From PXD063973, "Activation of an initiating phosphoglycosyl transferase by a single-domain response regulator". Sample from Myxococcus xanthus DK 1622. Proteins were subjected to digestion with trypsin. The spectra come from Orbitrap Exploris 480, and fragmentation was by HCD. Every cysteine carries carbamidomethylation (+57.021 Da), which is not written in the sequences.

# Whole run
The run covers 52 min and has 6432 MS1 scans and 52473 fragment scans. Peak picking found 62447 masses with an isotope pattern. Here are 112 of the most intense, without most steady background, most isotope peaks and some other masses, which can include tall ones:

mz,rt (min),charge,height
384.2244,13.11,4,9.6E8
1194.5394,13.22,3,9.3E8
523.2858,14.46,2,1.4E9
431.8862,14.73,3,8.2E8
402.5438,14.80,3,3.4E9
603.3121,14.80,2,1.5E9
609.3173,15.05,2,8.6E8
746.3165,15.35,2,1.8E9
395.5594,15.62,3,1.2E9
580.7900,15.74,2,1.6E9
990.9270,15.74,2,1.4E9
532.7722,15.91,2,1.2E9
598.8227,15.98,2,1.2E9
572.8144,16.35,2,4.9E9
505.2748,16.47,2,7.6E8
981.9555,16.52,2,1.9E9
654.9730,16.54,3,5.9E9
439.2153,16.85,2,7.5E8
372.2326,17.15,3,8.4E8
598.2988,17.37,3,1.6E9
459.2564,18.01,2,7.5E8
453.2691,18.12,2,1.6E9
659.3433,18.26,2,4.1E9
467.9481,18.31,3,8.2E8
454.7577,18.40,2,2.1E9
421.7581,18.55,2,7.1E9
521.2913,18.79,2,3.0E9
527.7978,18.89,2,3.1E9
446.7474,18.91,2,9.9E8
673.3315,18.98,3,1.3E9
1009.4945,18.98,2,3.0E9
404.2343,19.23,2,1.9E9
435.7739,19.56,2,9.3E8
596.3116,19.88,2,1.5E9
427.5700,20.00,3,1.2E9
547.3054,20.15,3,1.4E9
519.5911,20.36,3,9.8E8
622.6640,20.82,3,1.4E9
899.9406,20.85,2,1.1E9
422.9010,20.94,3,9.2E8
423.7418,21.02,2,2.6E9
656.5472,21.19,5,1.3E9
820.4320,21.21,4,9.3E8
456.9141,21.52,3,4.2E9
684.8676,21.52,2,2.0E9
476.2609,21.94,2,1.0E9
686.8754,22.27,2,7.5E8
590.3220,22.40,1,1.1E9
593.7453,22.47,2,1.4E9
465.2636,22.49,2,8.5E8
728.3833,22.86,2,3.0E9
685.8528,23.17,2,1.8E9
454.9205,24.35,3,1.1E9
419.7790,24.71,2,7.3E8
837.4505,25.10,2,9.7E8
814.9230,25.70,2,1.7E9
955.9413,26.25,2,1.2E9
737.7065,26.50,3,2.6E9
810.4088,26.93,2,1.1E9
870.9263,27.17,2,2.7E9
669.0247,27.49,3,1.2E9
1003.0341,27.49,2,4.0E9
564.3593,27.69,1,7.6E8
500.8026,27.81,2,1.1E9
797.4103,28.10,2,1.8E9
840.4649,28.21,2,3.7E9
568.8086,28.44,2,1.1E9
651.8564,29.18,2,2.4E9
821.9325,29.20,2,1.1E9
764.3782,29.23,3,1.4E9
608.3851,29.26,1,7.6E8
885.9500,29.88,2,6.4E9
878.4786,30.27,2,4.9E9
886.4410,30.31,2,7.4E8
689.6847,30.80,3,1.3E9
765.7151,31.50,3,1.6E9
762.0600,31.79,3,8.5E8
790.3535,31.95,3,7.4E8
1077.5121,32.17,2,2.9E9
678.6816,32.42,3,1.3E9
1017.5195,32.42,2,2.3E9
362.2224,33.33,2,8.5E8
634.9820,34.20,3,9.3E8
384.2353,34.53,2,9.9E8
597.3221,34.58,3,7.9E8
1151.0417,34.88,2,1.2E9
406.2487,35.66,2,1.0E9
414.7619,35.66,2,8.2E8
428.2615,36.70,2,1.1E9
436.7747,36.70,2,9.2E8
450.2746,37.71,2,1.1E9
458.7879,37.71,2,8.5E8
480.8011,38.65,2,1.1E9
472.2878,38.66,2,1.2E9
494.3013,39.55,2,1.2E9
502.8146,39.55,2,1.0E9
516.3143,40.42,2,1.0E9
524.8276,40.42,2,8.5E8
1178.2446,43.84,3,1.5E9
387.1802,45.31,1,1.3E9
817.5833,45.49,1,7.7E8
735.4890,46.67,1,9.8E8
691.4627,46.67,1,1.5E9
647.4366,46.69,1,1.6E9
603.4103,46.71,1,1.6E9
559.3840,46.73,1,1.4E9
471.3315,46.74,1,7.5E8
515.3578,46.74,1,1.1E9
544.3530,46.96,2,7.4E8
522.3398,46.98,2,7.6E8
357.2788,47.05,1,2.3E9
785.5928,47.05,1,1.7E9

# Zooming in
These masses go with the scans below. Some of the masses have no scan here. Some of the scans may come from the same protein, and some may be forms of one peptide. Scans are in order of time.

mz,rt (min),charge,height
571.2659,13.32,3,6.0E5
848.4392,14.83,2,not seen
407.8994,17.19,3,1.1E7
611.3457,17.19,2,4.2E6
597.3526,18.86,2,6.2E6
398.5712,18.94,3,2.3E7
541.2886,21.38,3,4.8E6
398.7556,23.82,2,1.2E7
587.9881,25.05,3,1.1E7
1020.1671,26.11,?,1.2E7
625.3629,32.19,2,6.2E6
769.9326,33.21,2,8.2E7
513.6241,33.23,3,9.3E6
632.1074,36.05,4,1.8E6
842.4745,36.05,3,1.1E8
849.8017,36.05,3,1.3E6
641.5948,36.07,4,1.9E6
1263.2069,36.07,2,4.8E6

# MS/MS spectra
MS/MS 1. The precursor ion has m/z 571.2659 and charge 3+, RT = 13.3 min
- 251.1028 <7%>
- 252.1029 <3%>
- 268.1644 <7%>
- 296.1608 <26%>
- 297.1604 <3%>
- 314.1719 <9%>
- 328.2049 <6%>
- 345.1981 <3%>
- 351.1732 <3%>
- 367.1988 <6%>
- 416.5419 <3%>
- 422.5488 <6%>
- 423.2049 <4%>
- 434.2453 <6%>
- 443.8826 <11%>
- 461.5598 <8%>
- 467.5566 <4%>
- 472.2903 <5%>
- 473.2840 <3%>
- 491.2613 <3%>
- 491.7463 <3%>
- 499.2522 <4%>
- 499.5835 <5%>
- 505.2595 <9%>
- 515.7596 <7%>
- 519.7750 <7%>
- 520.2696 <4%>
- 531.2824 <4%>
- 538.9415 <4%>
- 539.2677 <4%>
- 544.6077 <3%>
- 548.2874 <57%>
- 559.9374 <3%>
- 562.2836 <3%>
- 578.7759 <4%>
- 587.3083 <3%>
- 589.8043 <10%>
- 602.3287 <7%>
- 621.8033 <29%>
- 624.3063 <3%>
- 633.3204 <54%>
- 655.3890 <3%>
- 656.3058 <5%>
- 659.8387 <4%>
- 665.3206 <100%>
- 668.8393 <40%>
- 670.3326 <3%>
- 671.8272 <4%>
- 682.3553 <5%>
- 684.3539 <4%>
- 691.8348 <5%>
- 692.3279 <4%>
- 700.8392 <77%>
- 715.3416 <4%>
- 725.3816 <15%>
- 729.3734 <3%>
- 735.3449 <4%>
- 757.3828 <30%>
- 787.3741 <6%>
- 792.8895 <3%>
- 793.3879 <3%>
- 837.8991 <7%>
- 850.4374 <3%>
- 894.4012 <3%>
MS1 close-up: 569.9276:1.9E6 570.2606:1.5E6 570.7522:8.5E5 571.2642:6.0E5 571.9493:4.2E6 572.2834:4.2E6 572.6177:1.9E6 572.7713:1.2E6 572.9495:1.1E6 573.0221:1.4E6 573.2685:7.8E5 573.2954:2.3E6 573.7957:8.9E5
Fragment annotation: none
Interpretation: no confident match

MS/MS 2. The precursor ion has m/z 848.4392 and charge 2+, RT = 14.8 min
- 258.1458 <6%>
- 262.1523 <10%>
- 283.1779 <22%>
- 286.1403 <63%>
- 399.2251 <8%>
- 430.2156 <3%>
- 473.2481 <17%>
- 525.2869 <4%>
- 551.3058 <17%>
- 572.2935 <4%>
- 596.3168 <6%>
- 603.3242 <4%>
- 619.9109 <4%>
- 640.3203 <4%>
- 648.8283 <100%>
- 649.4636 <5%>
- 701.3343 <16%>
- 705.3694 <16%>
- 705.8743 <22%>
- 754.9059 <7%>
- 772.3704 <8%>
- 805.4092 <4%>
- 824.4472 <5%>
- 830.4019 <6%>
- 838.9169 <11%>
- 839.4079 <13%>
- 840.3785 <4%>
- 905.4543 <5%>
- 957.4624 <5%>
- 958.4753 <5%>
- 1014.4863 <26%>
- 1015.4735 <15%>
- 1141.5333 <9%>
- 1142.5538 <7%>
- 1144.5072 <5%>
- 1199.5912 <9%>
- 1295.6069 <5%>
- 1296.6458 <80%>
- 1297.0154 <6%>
Fragment annotation: none
Interpretation: unassigned

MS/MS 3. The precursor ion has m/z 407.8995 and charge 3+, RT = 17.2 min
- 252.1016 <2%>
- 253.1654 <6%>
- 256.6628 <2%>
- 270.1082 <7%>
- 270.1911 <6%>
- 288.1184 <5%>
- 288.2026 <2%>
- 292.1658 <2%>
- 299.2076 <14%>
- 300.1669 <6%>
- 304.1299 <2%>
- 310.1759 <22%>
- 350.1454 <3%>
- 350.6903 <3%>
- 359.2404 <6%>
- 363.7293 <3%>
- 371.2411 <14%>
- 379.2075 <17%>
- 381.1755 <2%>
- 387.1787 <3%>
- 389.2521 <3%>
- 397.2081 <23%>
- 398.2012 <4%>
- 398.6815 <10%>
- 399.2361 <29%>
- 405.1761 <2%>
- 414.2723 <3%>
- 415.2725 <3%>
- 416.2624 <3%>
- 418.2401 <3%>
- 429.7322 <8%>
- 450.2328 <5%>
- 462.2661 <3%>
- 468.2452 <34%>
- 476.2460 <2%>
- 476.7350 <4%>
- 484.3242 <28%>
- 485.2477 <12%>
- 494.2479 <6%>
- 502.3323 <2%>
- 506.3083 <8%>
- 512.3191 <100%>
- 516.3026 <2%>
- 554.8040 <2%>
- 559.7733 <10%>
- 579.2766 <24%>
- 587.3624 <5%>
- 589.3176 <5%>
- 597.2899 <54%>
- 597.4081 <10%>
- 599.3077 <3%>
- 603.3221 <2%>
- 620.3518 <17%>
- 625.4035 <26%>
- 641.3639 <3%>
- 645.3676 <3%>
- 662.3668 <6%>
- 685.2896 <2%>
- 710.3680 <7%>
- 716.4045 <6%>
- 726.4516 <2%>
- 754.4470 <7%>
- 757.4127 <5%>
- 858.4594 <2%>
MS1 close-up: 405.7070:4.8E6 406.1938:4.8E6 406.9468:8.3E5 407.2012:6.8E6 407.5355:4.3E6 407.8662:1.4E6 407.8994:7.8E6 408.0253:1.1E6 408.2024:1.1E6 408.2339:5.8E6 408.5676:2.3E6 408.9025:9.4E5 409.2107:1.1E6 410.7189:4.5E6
Fragment annotation:
512.3191,b4
597.2899,y5
468.2452,y4
399.2361,b3
484.3242,a4
625.4035,b5
579.2766,y5-H2O
397.2081,y3
310.1759,y2
371.2411,a3
597.4081,a5
754.4470,b6
270.1082,int EAS-H2O
710.3680,y6
253.1654,b2-NH3
270.1911,b2
288.1184,int EAS
450.2328,y4-H2O
256.6628,b4 2+
292.1658,y2-H2O
554.8040,y9 2+
726.4516,a6
Interpretation: IREIIEASYK
Match probability: 0.99
Looks chimeric with: TMETHNFLAR/3 at m/z 407.20, with y3 359.2404, y4 506.3083, y5 620.3518, y6 757.4127, y7 858.4594

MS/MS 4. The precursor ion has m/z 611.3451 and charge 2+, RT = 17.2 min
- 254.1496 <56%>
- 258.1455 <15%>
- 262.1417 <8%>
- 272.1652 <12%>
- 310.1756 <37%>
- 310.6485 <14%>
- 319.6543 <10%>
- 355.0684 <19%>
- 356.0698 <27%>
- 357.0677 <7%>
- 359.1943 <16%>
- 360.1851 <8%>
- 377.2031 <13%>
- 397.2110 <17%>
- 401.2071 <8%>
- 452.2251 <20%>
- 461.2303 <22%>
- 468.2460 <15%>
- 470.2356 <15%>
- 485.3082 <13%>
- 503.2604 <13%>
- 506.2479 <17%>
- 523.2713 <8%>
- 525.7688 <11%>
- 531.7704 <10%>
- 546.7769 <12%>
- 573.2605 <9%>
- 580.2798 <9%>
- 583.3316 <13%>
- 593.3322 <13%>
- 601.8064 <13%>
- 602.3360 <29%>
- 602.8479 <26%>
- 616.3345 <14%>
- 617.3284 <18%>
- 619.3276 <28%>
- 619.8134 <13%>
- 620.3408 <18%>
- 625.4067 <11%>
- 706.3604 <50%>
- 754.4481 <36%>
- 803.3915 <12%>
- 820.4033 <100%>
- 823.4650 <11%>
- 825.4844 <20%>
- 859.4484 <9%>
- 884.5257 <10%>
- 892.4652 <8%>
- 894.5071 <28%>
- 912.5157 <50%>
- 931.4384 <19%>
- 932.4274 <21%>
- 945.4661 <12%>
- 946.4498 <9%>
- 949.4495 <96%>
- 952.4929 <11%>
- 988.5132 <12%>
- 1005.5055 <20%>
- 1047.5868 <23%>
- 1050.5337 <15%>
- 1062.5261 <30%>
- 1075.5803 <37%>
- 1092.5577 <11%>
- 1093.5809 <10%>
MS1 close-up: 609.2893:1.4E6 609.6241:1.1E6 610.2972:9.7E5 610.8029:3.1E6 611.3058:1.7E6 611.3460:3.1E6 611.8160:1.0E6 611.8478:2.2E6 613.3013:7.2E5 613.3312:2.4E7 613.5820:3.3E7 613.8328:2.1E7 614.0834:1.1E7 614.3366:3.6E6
Same neutral mass as scan 3, at another charge and at about the same time. Recurring here: scan 3's b5, b6, y2, y3 and y4.
Fragment annotation:
912.5157,b8
310.1756,y2
1075.5803,b9
754.4481,b6
602.3360,parent-H2O 2+
894.5071,b8-H2O
1047.5868,a9
825.4844,b7
397.2110,y3
468.2460,y4
625.4067,b5
952.4929,y8
823.4650,y7
884.5257,a8
401.2071,int IEAS
Interpretation: IREIIEASYK
Match probability: 0.99

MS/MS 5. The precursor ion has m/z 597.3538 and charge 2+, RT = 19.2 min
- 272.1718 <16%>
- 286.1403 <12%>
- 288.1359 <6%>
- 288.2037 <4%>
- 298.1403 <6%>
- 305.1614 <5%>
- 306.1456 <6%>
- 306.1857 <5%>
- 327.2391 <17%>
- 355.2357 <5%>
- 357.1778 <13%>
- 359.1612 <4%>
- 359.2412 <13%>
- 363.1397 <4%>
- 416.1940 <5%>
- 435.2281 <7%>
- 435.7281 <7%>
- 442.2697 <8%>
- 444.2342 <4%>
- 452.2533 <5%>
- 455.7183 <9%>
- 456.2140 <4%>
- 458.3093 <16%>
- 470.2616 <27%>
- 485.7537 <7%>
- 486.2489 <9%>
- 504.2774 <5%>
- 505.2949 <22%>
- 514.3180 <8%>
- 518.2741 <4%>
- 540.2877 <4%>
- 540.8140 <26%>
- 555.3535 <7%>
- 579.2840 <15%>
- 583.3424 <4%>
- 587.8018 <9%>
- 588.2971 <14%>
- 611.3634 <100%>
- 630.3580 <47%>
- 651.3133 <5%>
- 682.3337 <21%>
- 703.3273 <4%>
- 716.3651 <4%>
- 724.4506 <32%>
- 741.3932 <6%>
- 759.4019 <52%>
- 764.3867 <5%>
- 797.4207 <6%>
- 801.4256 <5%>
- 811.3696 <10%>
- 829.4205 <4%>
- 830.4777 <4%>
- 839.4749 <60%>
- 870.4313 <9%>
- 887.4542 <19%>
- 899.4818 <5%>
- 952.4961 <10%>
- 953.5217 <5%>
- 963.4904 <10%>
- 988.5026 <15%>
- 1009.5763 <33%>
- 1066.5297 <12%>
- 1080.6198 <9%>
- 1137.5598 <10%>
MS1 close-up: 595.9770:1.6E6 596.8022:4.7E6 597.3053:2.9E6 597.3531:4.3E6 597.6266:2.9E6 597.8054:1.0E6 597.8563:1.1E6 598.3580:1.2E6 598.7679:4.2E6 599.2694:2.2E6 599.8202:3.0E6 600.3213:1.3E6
Fragment annotation:
611.3634,y5
839.4749,y7
1009.5763,y9
724.4506,y6
470.2616,b5
540.8140,y10 2+
505.2949,y9 2+
327.2391,a4
357.1778,int AGID
286.1403,int GID
1080.6198,y10
442.2697,a5
555.3535,a6
306.1857,y5 2+
355.2357,b4
452.2533,b5-H2O
583.3424,b6
Interpretation: IAGIDLPPNKR
Match probability: 0.99
Looks chimeric with: GFTQEGDVALR/2 at m/z 596.80, with y2 288.2037, b3 306.1456, y3 359.2412, y4 458.3093, y6 630.3580, y7 759.4019, y9 988.5026

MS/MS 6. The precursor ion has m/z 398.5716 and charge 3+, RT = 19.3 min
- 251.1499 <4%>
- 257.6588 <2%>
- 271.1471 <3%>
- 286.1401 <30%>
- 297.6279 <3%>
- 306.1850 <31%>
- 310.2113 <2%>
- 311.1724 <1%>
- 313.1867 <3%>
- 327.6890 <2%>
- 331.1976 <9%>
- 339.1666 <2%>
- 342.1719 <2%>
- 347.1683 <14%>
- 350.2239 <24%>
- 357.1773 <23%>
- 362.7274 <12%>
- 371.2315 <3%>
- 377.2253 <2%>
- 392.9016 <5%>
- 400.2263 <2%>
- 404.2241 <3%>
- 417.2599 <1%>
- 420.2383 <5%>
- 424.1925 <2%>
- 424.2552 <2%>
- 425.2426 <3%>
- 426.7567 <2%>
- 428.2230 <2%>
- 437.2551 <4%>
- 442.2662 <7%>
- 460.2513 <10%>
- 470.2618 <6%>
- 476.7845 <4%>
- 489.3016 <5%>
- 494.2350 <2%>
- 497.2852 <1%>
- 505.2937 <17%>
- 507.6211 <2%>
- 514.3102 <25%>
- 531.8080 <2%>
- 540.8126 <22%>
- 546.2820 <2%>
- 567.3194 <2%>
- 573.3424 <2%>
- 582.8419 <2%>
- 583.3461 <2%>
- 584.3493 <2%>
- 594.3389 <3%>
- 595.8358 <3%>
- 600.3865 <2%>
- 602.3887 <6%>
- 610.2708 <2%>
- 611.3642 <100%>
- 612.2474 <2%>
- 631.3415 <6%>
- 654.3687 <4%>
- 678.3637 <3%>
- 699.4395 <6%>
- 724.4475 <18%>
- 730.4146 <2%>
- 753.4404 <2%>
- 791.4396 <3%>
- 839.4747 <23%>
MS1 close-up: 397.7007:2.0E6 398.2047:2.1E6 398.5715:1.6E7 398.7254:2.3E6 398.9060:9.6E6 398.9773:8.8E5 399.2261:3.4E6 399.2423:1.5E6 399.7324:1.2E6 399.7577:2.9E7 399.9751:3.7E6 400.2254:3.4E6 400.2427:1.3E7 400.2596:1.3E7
Same neutral mass as scan 5, at another charge and at about the same time. The peaks in common include scan 5's b5, b6, y5, y5 2+, y6, y7, y9 2+ and y10 2+.
Fragment annotation:
611.3642,y5
306.1850,y5 2+
286.1401,int GID
514.3102,y4
357.1773,int AGID
839.4747,y7
540.8126,y10 2+
724.4475,y6
505.2937,y9 2+
362.7274,y6 2+
442.2662,a5
470.2618,b5
420.2383,y7 2+
476.7845,y8 2+
594.3389,y5-NH3
400.2263,y3-NH3
257.6588,y4 2+
531.8080,y10-H2O 2+
583.3461,b6
497.2852,y4-NH3
417.2599,y3
Interpretation: IAGIDLPPNKR
Match probability: 0.99

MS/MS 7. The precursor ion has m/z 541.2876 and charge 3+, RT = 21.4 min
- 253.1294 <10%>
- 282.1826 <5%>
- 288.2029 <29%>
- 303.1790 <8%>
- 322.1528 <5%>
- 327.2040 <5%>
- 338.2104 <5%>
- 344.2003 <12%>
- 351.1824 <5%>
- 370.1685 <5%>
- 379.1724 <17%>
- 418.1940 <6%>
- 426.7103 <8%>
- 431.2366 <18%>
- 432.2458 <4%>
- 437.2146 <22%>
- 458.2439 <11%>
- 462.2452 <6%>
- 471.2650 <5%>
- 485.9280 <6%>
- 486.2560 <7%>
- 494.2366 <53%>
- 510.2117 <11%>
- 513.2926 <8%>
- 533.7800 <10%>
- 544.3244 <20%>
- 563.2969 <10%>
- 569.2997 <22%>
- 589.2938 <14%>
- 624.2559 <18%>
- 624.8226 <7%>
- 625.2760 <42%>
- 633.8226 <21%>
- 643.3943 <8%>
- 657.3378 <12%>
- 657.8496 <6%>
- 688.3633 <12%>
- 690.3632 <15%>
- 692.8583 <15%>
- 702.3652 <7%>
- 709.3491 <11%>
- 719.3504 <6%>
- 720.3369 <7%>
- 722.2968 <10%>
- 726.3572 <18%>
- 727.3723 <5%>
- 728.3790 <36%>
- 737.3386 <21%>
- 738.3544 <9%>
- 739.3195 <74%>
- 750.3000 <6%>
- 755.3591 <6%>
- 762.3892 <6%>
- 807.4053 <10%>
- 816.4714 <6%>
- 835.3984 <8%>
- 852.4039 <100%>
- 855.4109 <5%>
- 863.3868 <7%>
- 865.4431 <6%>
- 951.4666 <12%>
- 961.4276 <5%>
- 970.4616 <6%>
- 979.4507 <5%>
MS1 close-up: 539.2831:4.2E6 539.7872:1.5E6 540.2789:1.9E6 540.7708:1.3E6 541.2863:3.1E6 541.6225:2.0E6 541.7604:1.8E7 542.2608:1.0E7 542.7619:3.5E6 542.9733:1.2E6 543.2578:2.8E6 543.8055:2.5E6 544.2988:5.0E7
Fragment annotation:
288.2029,y2
569.2997,y10 2+
633.8226,y11 2+
690.3632,y12 2+
589.2938,y5
688.3633,y6
533.7800,y9 2+
624.8226,y11-H2O 2+
338.2104,b3-H2O
Interpretation: EIIEASYKVEGDLR
Match probability: 0.99
Looks chimeric with: EGEAGKEMFVIQAGR/3 at m/z 541.27, with y3 303.1790, y4 431.2366, y5 544.3244, y6 643.3943

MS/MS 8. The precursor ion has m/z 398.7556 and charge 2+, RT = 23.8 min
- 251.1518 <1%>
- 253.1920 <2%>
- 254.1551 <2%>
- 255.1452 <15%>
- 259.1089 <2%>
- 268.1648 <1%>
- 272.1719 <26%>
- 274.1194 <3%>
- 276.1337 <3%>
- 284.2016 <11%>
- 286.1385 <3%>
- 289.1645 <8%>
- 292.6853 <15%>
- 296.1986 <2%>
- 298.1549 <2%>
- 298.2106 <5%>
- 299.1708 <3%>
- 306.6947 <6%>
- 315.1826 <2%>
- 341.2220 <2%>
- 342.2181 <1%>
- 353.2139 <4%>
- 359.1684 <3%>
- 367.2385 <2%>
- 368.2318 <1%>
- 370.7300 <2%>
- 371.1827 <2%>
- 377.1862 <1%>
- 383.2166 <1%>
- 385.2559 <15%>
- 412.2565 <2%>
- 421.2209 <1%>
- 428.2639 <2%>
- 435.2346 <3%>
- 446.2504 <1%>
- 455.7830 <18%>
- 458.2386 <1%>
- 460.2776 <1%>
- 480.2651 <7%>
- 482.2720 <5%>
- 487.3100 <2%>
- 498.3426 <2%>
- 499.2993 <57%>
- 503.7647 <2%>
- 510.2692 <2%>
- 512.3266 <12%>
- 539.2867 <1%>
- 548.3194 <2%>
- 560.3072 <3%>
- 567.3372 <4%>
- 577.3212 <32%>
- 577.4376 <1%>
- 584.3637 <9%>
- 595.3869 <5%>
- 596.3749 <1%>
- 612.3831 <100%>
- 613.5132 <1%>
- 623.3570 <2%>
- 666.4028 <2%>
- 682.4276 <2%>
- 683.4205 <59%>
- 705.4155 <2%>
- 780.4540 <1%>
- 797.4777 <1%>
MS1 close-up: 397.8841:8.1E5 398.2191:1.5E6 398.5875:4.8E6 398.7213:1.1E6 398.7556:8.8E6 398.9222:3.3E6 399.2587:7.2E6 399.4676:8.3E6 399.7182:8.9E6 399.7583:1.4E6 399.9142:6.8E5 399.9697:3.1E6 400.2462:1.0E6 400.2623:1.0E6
Fragment annotation:
612.3831,y5
683.4205,y6
499.2993,y4
272.1719,y2
385.2559,y3
255.1452,y2-NH3
306.6947,y5 2+
482.2720,y4-NH3
298.2106,b3
299.1708,int ALN
412.2565,b4
368.2318,y3-NH3
Interpretation: LALNIPR
Match probability: 0.98

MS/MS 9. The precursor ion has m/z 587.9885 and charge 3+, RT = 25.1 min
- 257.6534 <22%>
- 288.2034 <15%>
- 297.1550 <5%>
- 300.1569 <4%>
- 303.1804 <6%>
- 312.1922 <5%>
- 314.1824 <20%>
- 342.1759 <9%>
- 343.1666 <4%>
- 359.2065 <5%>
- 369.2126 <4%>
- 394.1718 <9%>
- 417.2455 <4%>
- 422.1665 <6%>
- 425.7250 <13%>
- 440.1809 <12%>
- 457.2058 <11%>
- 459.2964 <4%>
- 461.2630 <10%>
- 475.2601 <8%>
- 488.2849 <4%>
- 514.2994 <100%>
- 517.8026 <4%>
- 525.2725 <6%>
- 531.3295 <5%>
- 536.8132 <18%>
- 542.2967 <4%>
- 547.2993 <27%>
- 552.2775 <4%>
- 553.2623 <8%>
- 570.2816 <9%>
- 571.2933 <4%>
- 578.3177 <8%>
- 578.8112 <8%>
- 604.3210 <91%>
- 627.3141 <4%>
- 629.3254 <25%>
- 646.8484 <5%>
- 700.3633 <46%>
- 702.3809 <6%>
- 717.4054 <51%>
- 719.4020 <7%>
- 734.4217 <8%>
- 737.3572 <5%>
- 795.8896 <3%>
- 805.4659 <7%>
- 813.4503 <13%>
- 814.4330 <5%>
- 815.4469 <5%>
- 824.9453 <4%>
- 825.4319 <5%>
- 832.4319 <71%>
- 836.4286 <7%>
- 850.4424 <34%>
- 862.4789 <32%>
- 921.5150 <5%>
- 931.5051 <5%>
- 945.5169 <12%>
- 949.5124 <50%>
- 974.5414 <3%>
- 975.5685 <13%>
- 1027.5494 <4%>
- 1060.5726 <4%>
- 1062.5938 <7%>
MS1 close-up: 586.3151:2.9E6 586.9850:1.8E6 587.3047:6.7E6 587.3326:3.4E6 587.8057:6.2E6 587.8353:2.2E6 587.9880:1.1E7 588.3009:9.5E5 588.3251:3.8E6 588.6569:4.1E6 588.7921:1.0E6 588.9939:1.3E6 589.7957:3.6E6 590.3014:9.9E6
Fragment annotation:
514.2994,y4
832.4319,b8-H2O
717.4054,b7-H2O
949.5124,b9
700.3633,y6
850.4424,b8
629.3254,y5
257.6534,y4 2+
288.2034,y2
813.4503,y7
425.7250,b8 2+
342.1759,y6-NH3 2+
475.2601,b9 2+
1062.5938,b10
921.5150,a9
359.2065,b7-H2O 2+
931.5051,b9-H2O
824.9453,y15 2+
300.1569,int LAD
417.2455,y3
1027.5494,y9
Interpretation: LGQVHTVDVLADPEIR
Match probability: 0.99

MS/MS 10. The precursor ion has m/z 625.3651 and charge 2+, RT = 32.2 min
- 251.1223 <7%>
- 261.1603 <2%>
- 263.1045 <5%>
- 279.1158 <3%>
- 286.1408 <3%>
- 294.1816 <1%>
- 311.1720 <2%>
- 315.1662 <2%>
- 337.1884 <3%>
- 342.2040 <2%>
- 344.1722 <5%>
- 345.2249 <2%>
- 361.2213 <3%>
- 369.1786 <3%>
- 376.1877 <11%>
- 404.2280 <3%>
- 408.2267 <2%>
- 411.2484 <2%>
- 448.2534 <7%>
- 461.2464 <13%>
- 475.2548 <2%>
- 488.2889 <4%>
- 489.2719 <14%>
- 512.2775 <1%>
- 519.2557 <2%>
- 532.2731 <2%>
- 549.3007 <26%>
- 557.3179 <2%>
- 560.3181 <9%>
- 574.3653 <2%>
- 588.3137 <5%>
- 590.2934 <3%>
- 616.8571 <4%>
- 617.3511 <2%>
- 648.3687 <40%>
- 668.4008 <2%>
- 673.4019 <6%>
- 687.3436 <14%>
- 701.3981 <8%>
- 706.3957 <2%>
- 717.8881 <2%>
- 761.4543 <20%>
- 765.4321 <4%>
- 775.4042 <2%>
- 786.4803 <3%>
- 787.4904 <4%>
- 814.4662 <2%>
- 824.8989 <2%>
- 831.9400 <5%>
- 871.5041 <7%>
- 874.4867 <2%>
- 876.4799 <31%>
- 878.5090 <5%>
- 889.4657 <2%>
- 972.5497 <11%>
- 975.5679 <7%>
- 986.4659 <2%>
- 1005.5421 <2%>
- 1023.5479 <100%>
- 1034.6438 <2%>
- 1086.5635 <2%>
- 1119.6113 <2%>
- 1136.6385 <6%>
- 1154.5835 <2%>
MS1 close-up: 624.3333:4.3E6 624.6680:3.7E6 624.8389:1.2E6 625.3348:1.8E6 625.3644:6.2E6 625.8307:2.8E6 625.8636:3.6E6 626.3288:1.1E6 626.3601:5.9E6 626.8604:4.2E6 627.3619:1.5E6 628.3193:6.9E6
Fragment annotation:
1023.5479,y9
648.3687,y6
876.4799,y8
549.3007,y5
761.4543,y7
489.2719,b4
376.1877,int IFD
448.2534,y4
1136.6385,y10
263.1045,int FD
361.2213,y3
1005.5421,y9-H2O
475.2548,int FDIV
1119.6113,y10-NH3
532.2731,y5-NH3
261.1603,int IF
512.2775,y9 2+
Interpretation: IIFDIVTSSVR
Match probability: 0.90
Looks chimeric with: MFTGLIQDLGR/2 at m/z 625.83, with b2 279.1158, y3 345.2249, y5 588.3137, y6 701.3981, y8 871.5041, y9 972.5497

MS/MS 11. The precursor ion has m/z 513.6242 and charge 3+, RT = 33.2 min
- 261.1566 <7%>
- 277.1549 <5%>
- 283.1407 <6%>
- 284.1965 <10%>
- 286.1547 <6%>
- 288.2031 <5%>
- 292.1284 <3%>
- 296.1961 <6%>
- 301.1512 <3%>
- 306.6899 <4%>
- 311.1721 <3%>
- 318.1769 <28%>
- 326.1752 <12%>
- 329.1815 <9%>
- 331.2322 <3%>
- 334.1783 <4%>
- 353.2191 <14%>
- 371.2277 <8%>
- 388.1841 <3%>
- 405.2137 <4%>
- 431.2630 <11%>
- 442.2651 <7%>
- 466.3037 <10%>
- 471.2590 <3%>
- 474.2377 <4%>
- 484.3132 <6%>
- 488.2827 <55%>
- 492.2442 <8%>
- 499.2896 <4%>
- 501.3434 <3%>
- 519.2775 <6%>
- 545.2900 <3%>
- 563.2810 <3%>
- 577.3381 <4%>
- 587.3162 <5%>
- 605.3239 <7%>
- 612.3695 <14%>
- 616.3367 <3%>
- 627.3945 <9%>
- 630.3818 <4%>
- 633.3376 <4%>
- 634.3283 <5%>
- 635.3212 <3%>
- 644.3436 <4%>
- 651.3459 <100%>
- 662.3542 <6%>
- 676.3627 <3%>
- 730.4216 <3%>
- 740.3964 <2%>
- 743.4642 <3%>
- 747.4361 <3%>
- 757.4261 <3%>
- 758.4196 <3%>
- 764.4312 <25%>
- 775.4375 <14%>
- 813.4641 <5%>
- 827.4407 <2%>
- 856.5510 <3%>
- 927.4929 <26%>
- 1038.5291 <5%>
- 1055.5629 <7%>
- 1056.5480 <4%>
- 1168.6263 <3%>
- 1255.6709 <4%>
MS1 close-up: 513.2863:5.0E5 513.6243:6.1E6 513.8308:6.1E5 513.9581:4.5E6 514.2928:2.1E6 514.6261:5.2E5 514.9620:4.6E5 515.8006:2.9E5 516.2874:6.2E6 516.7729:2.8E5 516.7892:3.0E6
Fragment annotation:
651.3459,y6
488.2827,y5
318.1769,y3
927.4929,y8
764.4312,y7
775.4375,b7
612.3695,b6
353.2191,b4-H2O
326.1752,y6 2+
431.2630,y4
284.1965,b3
466.3037,b5-H2O
329.1815,int SLQ
371.2277,b4
492.2442,int SLQY
261.1566,y2
442.2651,int ISLQ
1055.5629,y9
484.3132,b5
634.3283,y6-NH3
277.1549,int YI
1038.5291,y9-NH3
405.2137,int LQY
334.1783,int IYG
1255.6709,y11
1168.6263,y10
301.1512,y3-NH3
757.4261,b7-H2O
471.2590,y5-NH3
292.1284,int QY
758.4196,b7-NH3
676.3627,y12-NH3 2+
311.1721,int SLQ-H2O
747.4361,a7
Interpretation: AVISLQYIYGIGNK
Match probability: 0.99

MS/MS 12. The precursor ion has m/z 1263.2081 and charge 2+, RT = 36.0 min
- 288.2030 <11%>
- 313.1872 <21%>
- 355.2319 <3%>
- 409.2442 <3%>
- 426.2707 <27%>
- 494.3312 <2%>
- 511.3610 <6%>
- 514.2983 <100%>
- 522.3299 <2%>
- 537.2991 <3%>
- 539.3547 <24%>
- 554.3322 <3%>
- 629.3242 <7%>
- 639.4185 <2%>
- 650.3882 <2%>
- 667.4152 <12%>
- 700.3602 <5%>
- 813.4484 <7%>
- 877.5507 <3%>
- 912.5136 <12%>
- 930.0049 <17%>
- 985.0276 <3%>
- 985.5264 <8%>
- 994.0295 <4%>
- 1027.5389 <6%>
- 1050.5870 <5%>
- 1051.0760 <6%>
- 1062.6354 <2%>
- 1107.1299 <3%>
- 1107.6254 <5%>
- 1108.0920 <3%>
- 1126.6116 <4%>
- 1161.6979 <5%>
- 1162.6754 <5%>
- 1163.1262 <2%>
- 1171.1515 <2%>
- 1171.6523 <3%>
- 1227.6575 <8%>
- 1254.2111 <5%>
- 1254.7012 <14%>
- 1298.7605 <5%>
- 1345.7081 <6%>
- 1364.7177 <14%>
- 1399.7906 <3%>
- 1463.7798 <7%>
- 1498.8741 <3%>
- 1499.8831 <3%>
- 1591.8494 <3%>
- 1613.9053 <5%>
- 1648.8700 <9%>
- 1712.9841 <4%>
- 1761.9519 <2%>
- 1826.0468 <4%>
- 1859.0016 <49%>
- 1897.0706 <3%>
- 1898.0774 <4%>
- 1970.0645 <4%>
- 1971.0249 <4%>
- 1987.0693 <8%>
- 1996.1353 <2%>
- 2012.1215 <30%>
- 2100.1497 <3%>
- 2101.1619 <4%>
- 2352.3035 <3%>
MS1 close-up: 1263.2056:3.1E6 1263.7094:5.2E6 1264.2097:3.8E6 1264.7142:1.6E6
Against scan 9, the neutral mass is about 763.46 Da heavier. The peaks in common include scan 9's y2, y4, y5, y6, y7 and y9. Moved by the same mass: that scan's b8 to 1613.9053 (b15 here), b9 to 1712.9841 (b16 here), b10 to 1826.0468 (b17 here).
Fragment annotation:
514.2983,y4
1859.0016,y17
2012.1215,b19
426.2707,b4
539.3547,b5
313.1872,b3
930.0049,y17 2+
1254.7012,parent-NH3 2+
1364.7177,y12
667.4152,b6
912.5136,y8
288.2030,y2
1648.8700,y15
1987.0693,y18
985.5264,y18-NH3 2+
1227.6575,y11
813.4484,y7
629.3242,y5
1463.7798,y13
1027.5389,y9
511.3610,a5
700.3602,y6
1107.6254,y20 2+ iso1
1613.9053,b15
1050.5870,y19 2+
1161.6979,b11
1254.2111,parent-H2O 2+
1298.7605,b12
994.0295,y18 2+
1126.6116,y10
1898.0774,b18 iso1
1826.0468,b17
1712.9841,b16
2101.1619,y19 iso1
409.2442,b4-NH3
1171.6523,y21 2+ iso1
1499.8831,b14 iso1
1498.8741,b14
355.2319,int LQL
1897.0706,b18
1399.7906,b13
1591.8494,y14
1107.1299,y20 2+
985.0276,y18-H2O 2+
877.5507,b8
2100.1497,y19
650.3882,b6-NH3
1062.6354,b10
639.4185,a6
1171.1515,y21 2+
1761.9519,y16
522.3299,b5-NH3
Interpretation: ALQLLQPLGQVHTVDVLADPEIR
Match probability: 0.99

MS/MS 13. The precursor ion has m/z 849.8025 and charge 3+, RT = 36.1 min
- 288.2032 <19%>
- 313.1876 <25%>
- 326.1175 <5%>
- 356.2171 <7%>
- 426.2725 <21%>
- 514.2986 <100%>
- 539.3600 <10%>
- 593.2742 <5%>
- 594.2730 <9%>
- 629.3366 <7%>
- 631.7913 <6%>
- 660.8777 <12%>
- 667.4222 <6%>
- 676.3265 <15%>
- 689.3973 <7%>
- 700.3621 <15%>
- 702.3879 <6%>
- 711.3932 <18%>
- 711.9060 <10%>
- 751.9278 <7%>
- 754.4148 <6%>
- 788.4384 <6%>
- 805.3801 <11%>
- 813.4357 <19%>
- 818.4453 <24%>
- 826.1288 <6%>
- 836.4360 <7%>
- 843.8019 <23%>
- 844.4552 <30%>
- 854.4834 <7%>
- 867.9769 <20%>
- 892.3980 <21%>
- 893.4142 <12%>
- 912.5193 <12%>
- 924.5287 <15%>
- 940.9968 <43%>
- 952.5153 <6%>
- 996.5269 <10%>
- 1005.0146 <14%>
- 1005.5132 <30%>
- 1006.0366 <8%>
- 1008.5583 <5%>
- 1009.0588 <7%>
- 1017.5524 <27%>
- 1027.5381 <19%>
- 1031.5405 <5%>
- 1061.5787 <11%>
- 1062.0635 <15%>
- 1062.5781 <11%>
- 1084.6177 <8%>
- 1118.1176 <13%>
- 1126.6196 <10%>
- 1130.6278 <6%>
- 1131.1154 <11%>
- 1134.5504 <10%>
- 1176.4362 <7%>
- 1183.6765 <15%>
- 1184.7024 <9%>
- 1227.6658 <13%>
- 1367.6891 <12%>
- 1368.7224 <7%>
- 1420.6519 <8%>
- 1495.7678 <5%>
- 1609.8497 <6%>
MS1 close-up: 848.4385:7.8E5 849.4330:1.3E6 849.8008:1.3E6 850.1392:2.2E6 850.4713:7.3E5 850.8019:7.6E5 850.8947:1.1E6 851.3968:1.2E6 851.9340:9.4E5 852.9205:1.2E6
Fragment annotation: none
Interpretation: not identified

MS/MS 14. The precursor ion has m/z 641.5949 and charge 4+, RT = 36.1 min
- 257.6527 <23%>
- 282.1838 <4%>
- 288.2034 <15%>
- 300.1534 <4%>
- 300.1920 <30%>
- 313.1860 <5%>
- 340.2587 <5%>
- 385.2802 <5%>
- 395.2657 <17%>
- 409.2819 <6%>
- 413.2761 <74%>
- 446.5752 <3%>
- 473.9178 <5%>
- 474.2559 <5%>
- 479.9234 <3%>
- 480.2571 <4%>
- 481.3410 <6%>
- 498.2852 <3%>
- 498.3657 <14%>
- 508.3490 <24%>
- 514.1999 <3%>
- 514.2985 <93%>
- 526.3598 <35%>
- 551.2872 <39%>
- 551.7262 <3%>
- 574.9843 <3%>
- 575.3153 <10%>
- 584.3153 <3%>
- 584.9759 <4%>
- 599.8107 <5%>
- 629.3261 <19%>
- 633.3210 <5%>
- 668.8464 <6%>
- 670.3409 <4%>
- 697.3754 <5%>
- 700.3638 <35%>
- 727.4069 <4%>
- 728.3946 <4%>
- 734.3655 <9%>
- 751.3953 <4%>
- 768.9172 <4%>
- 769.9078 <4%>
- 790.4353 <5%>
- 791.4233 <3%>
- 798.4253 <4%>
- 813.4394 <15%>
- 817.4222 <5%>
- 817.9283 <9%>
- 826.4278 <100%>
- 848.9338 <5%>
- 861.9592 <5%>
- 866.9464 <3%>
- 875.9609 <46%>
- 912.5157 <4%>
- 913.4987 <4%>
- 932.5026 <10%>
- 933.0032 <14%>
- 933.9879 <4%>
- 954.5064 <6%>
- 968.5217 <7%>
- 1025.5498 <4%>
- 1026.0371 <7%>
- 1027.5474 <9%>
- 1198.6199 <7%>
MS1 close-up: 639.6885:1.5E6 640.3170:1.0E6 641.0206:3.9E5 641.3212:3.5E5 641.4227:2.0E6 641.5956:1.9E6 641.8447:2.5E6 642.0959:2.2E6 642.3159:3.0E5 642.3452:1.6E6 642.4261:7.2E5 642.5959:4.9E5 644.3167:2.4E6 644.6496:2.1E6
Fragment annotation: none
Interpretation: no peptide assigned

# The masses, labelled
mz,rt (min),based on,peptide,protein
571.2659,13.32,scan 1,no label,-
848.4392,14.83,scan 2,no label,-
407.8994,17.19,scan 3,IREIIEASYK,rpsM
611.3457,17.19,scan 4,IREIIEASYK,rpsM
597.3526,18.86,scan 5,IAGIDLPPNKR,rpsM
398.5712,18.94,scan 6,IAGIDLPPNKR,rpsM
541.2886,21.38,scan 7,EIIEASYKVEGDLR,rpsM
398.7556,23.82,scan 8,LALNIPR,Acyl carrier protein (Q1D5E4)
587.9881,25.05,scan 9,LGQVHTVDVLADPEIR,Glutaredoxin (Q1DAS0)
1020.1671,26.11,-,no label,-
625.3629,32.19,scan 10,IIFDIVTSSVR,Acyl carrier protein (Q1D5E4)
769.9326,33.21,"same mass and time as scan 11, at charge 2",AVISLQYIYGIGNK,rpsM
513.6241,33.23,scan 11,AVISLQYIYGIGNK,rpsM
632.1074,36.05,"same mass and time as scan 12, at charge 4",ALQLLQPLGQVHTVDVLADPEIR,Glutaredoxin (Q1DAS0)
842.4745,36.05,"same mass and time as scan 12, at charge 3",ALQLLQPLGQVHTVDVLADPEIR,Glutaredoxin (Q1DAS0)
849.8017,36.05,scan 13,no label,-
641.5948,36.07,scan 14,no label,-
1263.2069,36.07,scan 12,ALQLLQPLGQVHTVDVLADPEIR,Glutaredoxin (Q1DAS0)

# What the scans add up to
- Scans 3, 4, 5, 6, 7 and 11: 4 peptides of Small ribosomal subunit protein uS13 (rpsM, Q1D751). These scans cover residues 4-28 and 56-71 of its 127 residues.
- Scans 8 and 10: 2 peptides of Acyl carrier protein (MXAN_3949, Q1D5E4). These scans cover residues 5-15 and 53-59 of its 79 residues.
- Scans 9 and 12: 2 peptides of Glutaredoxin (MXAN_2024, Q1DAS0). These scans cover residues 37-59 of its 106 residues.